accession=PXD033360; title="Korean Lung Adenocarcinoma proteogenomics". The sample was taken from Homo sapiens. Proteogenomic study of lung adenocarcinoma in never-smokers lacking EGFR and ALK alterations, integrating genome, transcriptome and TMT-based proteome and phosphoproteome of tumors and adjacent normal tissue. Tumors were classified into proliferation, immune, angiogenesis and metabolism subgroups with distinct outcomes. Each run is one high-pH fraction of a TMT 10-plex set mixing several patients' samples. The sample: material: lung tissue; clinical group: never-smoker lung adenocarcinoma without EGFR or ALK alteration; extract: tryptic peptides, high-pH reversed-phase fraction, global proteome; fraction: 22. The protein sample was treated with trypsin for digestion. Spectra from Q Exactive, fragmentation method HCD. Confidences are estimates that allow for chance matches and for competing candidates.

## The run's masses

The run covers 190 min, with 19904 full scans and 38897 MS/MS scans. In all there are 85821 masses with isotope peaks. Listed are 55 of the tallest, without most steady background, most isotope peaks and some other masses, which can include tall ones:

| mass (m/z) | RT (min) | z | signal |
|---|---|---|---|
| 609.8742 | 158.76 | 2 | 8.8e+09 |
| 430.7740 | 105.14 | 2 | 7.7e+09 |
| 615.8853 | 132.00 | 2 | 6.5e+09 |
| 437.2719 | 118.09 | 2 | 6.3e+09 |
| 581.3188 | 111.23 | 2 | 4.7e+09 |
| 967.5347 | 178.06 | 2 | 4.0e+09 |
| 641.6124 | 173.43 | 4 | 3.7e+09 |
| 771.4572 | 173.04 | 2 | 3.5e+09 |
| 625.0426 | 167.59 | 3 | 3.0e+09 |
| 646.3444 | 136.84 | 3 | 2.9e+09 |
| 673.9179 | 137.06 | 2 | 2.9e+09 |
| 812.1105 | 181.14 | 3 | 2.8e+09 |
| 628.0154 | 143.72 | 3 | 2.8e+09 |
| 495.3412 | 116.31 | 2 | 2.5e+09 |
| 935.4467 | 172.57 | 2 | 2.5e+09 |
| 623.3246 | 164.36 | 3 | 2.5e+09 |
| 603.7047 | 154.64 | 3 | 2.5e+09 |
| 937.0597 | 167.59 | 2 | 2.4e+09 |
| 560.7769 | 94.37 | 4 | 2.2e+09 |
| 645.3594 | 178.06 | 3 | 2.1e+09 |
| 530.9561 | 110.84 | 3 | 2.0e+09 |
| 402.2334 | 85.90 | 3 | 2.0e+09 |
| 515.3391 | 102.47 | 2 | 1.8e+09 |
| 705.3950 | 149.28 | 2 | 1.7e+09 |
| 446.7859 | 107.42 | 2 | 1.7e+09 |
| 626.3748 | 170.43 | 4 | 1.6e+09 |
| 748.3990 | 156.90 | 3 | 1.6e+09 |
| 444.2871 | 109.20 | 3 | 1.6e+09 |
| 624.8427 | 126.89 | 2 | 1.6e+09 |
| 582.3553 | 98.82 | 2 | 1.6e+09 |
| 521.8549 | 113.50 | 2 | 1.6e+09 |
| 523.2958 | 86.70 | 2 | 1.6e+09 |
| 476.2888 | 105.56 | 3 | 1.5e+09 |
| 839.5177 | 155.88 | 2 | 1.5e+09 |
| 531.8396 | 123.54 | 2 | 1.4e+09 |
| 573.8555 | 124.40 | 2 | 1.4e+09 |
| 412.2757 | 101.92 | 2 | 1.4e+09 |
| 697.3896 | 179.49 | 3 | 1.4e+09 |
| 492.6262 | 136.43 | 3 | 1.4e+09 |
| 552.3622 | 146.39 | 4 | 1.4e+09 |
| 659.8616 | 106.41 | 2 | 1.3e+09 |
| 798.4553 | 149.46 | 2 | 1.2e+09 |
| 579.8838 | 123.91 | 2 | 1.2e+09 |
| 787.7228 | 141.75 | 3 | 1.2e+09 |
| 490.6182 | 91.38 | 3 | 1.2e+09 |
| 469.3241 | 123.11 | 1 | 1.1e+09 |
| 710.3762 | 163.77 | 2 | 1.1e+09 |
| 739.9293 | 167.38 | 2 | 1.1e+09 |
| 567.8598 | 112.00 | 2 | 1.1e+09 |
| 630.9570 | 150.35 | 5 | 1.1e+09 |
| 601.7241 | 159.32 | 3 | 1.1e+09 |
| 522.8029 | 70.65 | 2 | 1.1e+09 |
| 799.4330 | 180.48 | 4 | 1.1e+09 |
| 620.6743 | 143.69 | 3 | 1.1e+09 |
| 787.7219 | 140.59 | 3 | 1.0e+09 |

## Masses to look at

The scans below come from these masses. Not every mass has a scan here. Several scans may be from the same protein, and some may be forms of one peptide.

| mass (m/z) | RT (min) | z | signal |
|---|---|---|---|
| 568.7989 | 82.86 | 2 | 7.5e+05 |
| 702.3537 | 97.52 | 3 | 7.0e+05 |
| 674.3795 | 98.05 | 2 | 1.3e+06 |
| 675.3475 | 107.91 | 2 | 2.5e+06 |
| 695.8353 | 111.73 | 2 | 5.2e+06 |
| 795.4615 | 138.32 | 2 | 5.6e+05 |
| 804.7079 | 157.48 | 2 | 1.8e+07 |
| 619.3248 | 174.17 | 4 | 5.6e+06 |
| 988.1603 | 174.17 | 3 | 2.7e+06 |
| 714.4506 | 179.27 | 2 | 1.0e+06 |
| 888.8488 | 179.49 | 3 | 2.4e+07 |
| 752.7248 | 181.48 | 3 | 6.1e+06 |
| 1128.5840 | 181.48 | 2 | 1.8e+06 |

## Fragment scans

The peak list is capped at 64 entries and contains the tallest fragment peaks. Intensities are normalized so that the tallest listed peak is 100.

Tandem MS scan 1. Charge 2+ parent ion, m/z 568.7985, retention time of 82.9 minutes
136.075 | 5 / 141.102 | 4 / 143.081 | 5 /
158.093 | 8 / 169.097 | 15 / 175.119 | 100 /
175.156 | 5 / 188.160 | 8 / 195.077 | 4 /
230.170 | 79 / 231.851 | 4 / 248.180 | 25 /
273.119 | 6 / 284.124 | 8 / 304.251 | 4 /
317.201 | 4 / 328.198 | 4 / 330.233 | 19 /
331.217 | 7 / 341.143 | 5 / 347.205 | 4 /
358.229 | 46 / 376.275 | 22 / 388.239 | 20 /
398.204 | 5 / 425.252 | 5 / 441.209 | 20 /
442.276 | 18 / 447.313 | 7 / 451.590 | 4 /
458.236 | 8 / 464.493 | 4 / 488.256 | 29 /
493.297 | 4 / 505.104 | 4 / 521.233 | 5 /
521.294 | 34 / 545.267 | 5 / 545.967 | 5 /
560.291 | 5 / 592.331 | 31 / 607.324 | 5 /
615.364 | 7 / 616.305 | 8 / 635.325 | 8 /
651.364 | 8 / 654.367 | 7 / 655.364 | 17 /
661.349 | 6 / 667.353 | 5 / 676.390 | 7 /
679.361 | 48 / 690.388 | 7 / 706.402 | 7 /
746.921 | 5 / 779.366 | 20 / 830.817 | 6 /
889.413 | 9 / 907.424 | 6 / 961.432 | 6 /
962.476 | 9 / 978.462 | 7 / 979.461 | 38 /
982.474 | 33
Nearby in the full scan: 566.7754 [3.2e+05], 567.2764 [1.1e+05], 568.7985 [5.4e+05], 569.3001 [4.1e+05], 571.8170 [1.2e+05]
Annotated peaks: y1 +R 175.119, y4 +PAD 458.236, y5 +S 545.267, y6 +A 616.305, y7 +Y 779.366, b1 +[TMT6plex]-Q 358.229, b2 +Y 521.294, b3 +A 592.331, b4 +S 679.361, b7 +PAD 962.476, y1-NH3 158.093, y2-NH3 273.119, y4-NH3 441.209, b4-H2O 661.349, a1 330.233, a2 493.297, a4 651.364, int. PA-CO 141.102, int. PA 169.097, int. PAD 284.124, immonium Y 136.075, intact tag 230.170
Sequences that fit:
1. [TMT6plex]-QYASPADR	0.98

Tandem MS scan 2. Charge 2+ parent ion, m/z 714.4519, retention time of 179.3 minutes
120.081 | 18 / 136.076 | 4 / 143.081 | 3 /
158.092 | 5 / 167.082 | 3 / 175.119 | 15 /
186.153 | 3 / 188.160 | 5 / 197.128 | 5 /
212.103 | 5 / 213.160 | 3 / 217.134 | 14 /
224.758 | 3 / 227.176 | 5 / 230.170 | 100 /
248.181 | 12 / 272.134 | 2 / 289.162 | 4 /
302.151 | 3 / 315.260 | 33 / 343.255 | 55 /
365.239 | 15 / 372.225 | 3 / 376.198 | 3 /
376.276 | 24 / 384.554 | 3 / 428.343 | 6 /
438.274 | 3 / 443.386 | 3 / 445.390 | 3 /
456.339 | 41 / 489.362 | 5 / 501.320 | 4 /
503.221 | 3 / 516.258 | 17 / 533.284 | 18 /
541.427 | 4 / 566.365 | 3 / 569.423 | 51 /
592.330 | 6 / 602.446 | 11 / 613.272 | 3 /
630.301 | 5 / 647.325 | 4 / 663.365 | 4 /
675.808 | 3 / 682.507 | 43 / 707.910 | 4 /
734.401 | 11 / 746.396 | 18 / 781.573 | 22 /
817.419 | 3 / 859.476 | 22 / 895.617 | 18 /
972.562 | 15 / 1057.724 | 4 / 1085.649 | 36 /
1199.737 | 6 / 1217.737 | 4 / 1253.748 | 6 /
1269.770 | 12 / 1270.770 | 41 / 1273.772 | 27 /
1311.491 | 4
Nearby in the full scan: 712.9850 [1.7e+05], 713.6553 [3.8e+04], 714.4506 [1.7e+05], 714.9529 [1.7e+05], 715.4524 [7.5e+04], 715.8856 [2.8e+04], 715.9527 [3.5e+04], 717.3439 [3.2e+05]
Annotated peaks: y1 +R 175.119, y3 +GG 289.162, y5 +PF 533.284, y6 +N 647.325, y7 +V 746.396, y8 +L 859.476, y9 +L 972.562, y10 +L 1085.649, b1 +[TMT6plex]-L 343.255, b2 +L 456.339, b3 +L 569.423, b4 +L 682.507, b5 +V 781.573, b6 +N 895.617, y1-NH3 158.092, y3-NH3 272.134, y5-NH3 516.258, y6-NH3 630.301, a1 315.260, a2 428.343, a3 541.427, int. NP 212.103, int. LV 213.160, int. LL 227.176, int. PFG 302.151, immonium F 120.081, intact tag 230.170
Sequences that fit:
1. [TMT6plex]-LLLLVNPFGGR	0.99

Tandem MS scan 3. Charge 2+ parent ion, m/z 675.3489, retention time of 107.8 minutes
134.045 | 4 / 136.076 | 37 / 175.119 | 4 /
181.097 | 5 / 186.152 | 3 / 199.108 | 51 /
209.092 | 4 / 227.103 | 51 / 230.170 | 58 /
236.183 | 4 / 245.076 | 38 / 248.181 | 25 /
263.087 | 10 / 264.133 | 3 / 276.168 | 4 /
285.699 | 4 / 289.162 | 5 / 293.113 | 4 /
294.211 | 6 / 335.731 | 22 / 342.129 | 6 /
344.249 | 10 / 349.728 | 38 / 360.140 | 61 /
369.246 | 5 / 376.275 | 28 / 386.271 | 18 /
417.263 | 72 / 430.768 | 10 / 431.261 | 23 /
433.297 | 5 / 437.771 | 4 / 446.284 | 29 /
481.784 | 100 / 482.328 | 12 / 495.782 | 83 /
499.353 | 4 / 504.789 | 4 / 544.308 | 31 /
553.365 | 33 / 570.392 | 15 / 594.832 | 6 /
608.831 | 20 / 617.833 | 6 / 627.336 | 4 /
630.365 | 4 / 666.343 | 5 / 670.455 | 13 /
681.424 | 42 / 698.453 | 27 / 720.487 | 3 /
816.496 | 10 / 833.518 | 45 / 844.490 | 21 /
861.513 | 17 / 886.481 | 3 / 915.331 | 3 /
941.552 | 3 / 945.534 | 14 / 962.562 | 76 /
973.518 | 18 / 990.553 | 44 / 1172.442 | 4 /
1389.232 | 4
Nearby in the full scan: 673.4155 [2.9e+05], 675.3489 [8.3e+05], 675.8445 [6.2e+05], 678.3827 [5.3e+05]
Annotated peaks: y1 +D 134.045, y2 +E 263.087, y3 +P 360.140, b1 +[TMT6plex]-R 386.271, b2 +L 499.353, b3 +A 570.392, b4 +Q 698.453, b4++ 349.728, b5 +Y 861.513, b5++ 431.261, b6 +E 990.553, b6++ 495.782, b7++ +P 544.308, b8++ +E 608.831, y2-H2O 245.076, y3-H2O 342.129, b2-NH3 482.328, b3-NH3 553.365, b4-NH3 681.424, b5-NH3 844.490, a4 670.455, a5 833.518, a6 962.562, precursor-H2O++ 666.343, int. EP-CO 199.108, int. EP-H2O 209.092, int. EP 227.103, int. YE 293.113, immonium Y 136.076, intact tag 230.170
Sequences that fit:
1. [TMT6plex]-RLAQYEPED	0.99

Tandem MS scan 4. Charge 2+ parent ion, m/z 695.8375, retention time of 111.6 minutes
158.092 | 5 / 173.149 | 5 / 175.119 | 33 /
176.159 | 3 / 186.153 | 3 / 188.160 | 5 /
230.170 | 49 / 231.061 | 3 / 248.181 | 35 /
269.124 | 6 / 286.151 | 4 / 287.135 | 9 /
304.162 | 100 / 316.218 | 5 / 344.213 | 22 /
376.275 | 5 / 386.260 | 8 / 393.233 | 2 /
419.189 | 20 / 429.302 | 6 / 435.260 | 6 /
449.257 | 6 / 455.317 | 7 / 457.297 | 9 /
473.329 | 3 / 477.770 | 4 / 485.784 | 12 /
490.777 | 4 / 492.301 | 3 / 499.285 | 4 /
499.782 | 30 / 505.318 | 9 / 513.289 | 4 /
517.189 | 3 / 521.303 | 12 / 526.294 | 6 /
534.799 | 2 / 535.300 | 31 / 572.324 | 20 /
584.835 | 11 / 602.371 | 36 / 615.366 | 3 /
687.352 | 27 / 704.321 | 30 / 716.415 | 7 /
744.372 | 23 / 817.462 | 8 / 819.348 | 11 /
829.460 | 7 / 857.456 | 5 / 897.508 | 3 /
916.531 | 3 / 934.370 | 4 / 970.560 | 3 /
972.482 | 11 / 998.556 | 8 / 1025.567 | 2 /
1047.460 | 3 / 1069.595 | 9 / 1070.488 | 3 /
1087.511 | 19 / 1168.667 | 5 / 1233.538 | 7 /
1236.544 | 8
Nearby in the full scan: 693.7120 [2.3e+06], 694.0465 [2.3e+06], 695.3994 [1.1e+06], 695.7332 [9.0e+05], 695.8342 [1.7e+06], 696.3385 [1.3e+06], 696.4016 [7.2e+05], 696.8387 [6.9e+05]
Annotated peaks: y1 +R 175.119, y2 +E 304.162, y3 +D 419.189, y6 +GID 704.321, y7 +D 819.348, y8 +D 934.370, y9 +L 1047.460, b1 +[TMT6plex]-N 344.213, b2 +L 457.297, b3 +D 572.324, b4 +D 687.352, b5 +G 744.372, b6 +I 857.456, b7 +D 972.482, b8 +D 1087.511, y1-NH3 158.092, y2-H2O 286.151, y2-NH3 287.135, y4-NH3 517.189, b8-NH3 1070.488, a1 316.218, a2 429.302, a6 829.460, int. DD 231.061, intact tag 230.170
Sequences that fit:
1. [TMT6plex]-NLDDGIDDER	0.99

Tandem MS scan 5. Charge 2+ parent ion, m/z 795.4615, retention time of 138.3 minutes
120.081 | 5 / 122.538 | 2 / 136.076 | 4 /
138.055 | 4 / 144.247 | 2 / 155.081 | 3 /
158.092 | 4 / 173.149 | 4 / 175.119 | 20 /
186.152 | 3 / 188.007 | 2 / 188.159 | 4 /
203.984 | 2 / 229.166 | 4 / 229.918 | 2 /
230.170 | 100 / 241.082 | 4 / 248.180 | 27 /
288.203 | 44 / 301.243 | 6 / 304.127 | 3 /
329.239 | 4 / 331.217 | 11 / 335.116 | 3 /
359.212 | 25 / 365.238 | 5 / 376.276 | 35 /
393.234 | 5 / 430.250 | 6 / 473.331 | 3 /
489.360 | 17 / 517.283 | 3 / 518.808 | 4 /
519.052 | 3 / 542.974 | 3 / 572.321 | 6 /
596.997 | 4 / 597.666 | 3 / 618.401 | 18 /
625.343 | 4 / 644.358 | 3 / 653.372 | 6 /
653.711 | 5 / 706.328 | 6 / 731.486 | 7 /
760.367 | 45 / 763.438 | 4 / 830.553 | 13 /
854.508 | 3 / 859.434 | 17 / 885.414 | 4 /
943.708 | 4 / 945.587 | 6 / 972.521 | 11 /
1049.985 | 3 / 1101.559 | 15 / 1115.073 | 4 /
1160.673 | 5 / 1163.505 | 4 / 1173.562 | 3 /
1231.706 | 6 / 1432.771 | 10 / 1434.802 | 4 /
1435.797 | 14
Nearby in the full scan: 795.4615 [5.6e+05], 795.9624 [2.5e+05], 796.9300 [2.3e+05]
Annotated peaks: y1 +K[TMT6plex] 376.276, y2 +L 489.360, y3 +E 618.401, y4 +I 731.486, y5 +V 830.553, y6 +D 945.587, y8 +SQ 1160.673, y9 +A 1231.706, b1 +[TMT6plex]-E 359.212, b2 +A 430.250, b3 +S 517.283, b5 +QD 760.367, b6 +V 859.434, b7 +I 972.521, b8 +E 1101.559, y8-NH3++ 572.321, a1 331.217, intact tag 230.170
Sequences that fit:
1. [TMT6plex]-EASQDVIELK[TMT6plex]	0.99

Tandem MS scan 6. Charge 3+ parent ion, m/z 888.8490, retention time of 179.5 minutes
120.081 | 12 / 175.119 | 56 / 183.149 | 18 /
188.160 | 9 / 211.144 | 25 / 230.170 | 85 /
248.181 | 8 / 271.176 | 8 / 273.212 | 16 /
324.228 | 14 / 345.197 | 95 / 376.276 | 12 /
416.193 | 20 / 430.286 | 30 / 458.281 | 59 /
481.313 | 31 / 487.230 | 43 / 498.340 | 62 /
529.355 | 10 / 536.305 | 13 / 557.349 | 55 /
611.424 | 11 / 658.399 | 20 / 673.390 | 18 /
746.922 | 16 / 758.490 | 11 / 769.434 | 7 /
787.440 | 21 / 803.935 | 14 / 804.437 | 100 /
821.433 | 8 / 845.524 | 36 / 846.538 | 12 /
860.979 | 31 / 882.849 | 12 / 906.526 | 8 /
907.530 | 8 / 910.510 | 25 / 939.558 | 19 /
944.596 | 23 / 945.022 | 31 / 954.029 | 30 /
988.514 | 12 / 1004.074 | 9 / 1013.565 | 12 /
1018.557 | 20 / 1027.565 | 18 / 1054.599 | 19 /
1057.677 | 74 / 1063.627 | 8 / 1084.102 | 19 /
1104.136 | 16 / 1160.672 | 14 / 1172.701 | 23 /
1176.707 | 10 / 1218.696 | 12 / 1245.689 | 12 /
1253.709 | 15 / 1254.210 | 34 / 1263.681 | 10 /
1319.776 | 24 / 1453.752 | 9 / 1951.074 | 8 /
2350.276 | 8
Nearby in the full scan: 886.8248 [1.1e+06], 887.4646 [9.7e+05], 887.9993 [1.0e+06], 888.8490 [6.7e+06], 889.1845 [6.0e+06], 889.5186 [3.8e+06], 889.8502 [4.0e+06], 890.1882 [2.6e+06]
Annotated peaks: y1 +R 175.119, y4 +PLL 498.340, y5 +I 611.424, y6 +F 758.490, y7 +S 845.524, y8 +V 944.596, y9 +L 1057.677, y10 +D 1172.701, y11 +F 1319.776, y14++ +SNK[TMT6plex] 939.558, y15++ +E 1004.074, y16++ +T 1054.599, y17++ +V 1104.136, y18++ +I 1160.672, b1 +[TMT6plex]-D 345.197, b2 +I 458.281, b3 +V 557.349, b4 +T 658.399, b5 +E 787.440, b7 +SN 988.514, b8++ +K[TMT6plex] 673.390, b9++ +F 746.922, b10++ +D 804.437, b11++ +L 860.979, b12++ +V 910.510, b13++ +S 954.029, b14++ +F 1027.565, b15++ +I 1084.102, y2-NH3 271.176, y4-NH3 481.313, b5-H2O 769.434, b13-H2O++ 945.022, b14-H2O++ 1018.557, a2 430.286, a3 529.355, precursor-H2O+++ 882.849, int. IP-CO 183.149, int. IP 211.144, int. IPL 324.228, immonium F 120.081, intact tag 230.170
Sequences that fit:
1. [TMT6plex]-DIVTESNK[TMT6plex]FDLVSFIPLLR	0.99

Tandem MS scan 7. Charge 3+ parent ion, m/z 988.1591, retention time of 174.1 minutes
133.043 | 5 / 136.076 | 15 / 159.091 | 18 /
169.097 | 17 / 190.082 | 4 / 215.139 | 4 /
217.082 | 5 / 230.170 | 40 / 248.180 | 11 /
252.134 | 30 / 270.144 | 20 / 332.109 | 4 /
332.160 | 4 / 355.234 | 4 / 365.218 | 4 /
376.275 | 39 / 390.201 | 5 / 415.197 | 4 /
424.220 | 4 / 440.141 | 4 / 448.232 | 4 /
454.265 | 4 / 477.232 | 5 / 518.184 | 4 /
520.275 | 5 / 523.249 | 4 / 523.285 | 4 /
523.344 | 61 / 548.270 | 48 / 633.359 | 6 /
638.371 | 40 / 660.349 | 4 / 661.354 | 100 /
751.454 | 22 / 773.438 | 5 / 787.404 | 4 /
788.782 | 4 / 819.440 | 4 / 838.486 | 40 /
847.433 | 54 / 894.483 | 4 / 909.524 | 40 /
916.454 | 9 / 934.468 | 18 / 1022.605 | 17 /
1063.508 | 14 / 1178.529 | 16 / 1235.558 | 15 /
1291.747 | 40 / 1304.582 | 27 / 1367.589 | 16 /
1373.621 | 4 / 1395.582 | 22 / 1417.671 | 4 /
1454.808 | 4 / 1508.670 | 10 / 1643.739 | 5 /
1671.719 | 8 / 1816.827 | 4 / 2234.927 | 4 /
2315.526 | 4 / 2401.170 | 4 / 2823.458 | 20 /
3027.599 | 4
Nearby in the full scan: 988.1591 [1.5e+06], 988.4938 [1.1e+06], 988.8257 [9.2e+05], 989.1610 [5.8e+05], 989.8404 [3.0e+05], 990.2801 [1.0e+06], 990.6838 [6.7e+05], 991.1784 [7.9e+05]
Annotated peaks: y1 +K[TMT6plex] 376.275, y2 +F 523.344, y3 +D 638.371, y4 +I 751.454, y5 +S 838.486, y6 +A 909.524, y7 +I 1022.605, y10 +PAT 1291.747, y11 +Y 1454.808, b1 +[TMT6plex]-C[Carbamidomethyl] 390.201, b2 +S 477.232, b3 +A 548.270, b4 +I 661.354, b5 +W 847.433, b6 +S 934.468, b7 +E 1063.508, b8 +D 1178.529, b9 +G 1235.558, b10 +C[Carbamidomethyl] 1395.582, b11 +I 1508.670, b12 +Y 1671.719, b6-H2O 916.454, a3 520.275, a4 633.359, a5 819.440, a10 1367.589, a12 1643.739, int. PA 169.097, int. TI 215.139, int. SE 217.082, int. PAT-H2O 252.134, int. PAT 270.144, int. SED 332.109, int. YPA 332.160, int. PATIA 454.265, int. WSED 518.184, immonium C(cam) 133.043, immonium Y 136.076, immonium W 159.091, intact tag 230.170
Sequences that fit:
1. [TMT6plex]-C[Carbamidomethyl]SAIWSEDGC[Carbamidomethyl]IYPATIASIDFK[TMT6plex]	0.99

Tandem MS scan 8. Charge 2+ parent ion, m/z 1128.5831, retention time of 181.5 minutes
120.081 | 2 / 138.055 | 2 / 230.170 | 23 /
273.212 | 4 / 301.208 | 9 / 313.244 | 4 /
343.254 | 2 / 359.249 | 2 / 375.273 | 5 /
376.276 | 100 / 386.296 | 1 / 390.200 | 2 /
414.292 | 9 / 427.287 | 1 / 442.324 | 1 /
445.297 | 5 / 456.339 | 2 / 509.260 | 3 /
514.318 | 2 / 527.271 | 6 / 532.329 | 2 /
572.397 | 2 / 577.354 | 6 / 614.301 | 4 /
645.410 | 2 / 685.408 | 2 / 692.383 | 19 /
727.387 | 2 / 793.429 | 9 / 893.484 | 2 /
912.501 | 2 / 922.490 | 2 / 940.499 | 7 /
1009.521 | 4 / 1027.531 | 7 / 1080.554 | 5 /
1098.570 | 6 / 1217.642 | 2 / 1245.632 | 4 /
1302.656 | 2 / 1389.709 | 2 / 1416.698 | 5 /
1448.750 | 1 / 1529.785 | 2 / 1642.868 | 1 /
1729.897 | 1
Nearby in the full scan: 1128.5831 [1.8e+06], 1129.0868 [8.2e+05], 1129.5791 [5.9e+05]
Annotated peaks: y1 +K[TMT6plex] 376.276, y2 +C[Trioxidation] 527.271, y3 +S 614.301, y4 +L 727.387, b1 +[TMT6plex]-A 301.208, b2 +L 414.292, b3 +Y 577.354, b4 +D 692.383, b5 +T 793.429, b6 +F 940.499, b7 +S 1027.531, b8 +A 1098.570, b9 +F 1245.632, b10 +G 1302.656, b11 +N 1416.698, b12 +I 1529.785, b13 +L 1642.868, b14 +S 1729.897, y1-NH3 359.249, y2-H2O 509.260, b6-H2O 922.490, b7-H2O 1009.521, b8-H2O 1080.554, a1 273.212, a2 386.296, a6 912.501, a9 1217.642, immonium F 120.081, intact tag 230.170
Sequences that fit:
1. [TMT6plex]-ALYDTFSAFGNILSC[Trioxidation]K[TMT6plex]	0.90

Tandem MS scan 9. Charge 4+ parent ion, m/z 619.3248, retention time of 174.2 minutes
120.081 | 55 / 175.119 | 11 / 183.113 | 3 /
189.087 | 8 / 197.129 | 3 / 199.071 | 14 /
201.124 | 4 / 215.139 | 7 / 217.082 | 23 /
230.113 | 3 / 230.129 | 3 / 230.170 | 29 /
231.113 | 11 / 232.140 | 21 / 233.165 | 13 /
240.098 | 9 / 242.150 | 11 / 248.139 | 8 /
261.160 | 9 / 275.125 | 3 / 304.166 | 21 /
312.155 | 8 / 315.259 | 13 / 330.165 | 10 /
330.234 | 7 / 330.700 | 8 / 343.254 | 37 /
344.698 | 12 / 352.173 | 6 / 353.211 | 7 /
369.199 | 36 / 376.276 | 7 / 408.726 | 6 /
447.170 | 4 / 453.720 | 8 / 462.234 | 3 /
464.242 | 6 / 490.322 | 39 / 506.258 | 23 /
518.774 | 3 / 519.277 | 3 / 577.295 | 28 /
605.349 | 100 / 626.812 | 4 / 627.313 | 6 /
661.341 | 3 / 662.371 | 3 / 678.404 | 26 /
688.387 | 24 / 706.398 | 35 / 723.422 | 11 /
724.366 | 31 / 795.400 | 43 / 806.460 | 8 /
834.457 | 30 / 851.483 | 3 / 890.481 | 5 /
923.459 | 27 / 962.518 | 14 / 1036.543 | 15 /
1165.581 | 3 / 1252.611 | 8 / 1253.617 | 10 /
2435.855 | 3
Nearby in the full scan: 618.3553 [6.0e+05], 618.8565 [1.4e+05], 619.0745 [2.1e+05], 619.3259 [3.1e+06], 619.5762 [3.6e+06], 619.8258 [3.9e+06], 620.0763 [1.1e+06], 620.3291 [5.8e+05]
Annotated peaks: y1 +R 175.119, y2 +G 232.140, y3 +H 369.199, y4 +H 506.258, y5 +A 577.295, y6 +F 724.366, y7 +A 795.400, y8 +Q 923.459, y8++ 462.234, y9 +L 1036.543, y9++ 518.774, y10 +E 1165.581, y11 +S 1252.611, y11++ 626.812, b1 +[TMT6plex]-L 343.254, b2 +F 490.322, b3 +D 605.349, b4 +T 706.398, b5 +Q 834.457, b6 +Q 962.518, y3-NH3 352.173, y8-NH3++ 453.720, b4-H2O 688.387, a1 315.259, a4 678.404, a5 806.460, int. LS-H2O 183.113, int. DT-CO 189.087, int. DT-H2O 199.071, int. LS 201.124, int. DT 217.082, int. TQ 230.113, int. FL-CO 233.165, int. LQ 242.150, int. FL 261.160, int. HH 275.125, int. LSE-H2O 312.155, int. LSE 330.165, immonium F 120.081, intact tag 230.170, y9++ 13C 519.277, y11 13C 1253.617
Sequences that fit:
1. [TMT6plex]-LFDTQQFLSELQAFAHHGR	0.99

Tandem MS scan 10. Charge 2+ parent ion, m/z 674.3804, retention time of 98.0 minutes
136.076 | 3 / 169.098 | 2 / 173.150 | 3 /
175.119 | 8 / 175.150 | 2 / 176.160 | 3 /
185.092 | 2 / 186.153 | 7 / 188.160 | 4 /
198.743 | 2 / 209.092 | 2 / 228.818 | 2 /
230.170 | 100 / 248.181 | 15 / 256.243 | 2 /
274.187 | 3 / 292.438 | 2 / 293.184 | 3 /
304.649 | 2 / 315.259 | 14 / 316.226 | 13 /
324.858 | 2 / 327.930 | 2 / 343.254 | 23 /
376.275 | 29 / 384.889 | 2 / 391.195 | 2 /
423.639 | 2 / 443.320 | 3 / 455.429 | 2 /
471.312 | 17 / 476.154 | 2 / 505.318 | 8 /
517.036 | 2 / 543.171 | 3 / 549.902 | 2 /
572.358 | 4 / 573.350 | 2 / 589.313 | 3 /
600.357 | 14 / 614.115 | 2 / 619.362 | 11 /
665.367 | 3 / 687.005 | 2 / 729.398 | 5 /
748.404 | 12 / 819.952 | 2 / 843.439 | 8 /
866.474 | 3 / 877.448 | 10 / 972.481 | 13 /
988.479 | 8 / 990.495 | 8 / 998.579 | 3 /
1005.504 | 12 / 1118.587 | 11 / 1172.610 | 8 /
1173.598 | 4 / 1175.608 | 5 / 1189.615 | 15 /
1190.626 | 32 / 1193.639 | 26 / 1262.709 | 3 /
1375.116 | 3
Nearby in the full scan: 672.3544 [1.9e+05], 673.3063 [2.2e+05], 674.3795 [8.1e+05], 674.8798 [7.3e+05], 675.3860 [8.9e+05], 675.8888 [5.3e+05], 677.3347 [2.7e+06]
Annotated peaks: y1 +K[TMT6plex] 376.275, y2 +E 505.318, y3 +N 619.362, y4 +E 748.404, y5 +E 877.448, y6 +Q 1005.504, b1 +[TMT6plex]-L 343.254, b2 +Q 471.312, b3 +E 600.357, b4 +E 729.398, b5 +N 843.439, b6 +E 972.481, y6-NH3 988.479, a1 315.259, a2 443.320, a3 572.358, intact tag 230.170
Sequences that fit:
1. [TMT6plex]-LQEENEK[TMT6plex]	0.99

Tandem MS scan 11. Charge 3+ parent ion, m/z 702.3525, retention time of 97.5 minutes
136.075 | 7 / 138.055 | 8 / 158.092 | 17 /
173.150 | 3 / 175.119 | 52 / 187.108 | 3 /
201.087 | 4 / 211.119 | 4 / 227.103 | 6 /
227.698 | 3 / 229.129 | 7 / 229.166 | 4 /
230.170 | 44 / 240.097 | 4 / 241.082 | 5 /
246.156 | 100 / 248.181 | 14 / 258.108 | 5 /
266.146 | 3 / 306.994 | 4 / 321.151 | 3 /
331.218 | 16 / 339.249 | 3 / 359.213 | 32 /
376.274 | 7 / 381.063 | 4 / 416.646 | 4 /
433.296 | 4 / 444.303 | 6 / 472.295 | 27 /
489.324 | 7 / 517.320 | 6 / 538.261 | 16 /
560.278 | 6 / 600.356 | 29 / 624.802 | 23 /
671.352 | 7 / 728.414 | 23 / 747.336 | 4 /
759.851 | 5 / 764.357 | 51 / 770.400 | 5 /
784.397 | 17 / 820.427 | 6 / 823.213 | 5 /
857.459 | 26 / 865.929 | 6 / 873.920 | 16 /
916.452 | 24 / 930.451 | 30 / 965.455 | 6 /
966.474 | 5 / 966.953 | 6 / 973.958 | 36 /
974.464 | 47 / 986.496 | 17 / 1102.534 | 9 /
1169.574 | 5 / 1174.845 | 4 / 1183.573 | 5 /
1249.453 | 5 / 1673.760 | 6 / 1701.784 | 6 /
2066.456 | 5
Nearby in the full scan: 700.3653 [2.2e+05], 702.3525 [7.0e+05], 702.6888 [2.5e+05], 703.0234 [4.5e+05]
Annotated peaks: y1 +R 175.119, y2 +A 246.156, y4 +YE 538.261, y6 +PE 764.357, y9++ +QAR 560.278, y10++ +E 624.802, y14++ 873.920, b1 +[TMT6plex]-E 359.213, b2 +L 472.295, b3 +Q 600.356, b4 +Q 728.414, b5 +E 857.459, b6 +E 986.496, b9++ +QAR 671.352, b11++ +PE 784.397, b12++ +Y 865.929, b13++ +E 930.451, y1-NH3 158.092, y2-NH3 229.129, y6-NH3 747.336, y8-NH3 974.464, y9-NH3 1102.534, a1 331.218, a2 444.303, int. EA 201.087, int. PE 227.103, int. QE-H2O 240.097, int. QE 258.108, immonium Y 136.075, intact tag 230.170
Sequences that fit:
1. [TMT6plex]-ELQQEEQARPEYEAR	0.99

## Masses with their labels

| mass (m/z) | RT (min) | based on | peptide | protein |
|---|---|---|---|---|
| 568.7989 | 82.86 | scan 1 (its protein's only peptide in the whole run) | [TMT6plex]-QYASPADR | TSR3 (rests on one peptide) |
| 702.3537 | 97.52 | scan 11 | [TMT6plex]-ELQQEEQARPEYEAR | ANO6 |
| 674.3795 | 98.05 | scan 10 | [TMT6plex]-LQEENEK[TMT6plex] | LZTFL1 (or a close relative) |
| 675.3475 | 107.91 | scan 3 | [TMT6plex]-RLAQYEPED | LZTFL1 |
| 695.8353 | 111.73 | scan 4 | [TMT6plex]-NLDDGIDDER | PABPC1 (or a close relative) |
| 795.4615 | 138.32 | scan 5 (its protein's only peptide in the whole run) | [TMT6plex]-EASQDVIELK[TMT6plex] | KLHL26 (rests on one peptide) |
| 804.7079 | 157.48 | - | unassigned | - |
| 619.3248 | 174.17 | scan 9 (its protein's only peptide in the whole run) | [TMT6plex]-LFDTQQFLSELQAFAHHGR | IRF4 (rests on one peptide) |
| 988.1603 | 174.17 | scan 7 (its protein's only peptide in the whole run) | [TMT6plex]-C[Carbamidomethyl]SAIWSEDGC[Carbamidomethyl]IYPATIASIDFK[TMT6plex] | SMN1 (rests on one peptide) |
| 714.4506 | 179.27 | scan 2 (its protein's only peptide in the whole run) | [TMT6plex]-LLLLVNPFGGR | SPHK2 (rests on one peptide) |
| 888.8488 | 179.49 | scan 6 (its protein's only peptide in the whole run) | [TMT6plex]-DIVTESNK[TMT6plex]FDLVSFIPLLR | VAC14 (rests on one peptide) |
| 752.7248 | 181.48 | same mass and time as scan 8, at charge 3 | [TMT6plex]-ALYDTFSAFGNILSC[Trioxidation]K[TMT6plex] | PABPC1 (or a close relative) |
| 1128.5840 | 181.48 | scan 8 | [TMT6plex]-ALYDTFSAFGNILSC[Trioxidation]K[TMT6plex] | PABPC1 (or a close relative) |

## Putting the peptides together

- Scans 3 and 10: 2 peptides of Leucine zipper transcription factor-like protein 1 (LZTFL1, Q9NQ48). These scans cover residues 157-163 and 291-299 of its 299 residues. 1 of the peptides could also come from a close relative.
- Scans 4 and 8: 2 peptides of Polyadenylate-binding protein 1 (PABPC1, P11940). These scans cover residues 114-129 and 300-309 of its 636 residues. Each could also come from a close relative.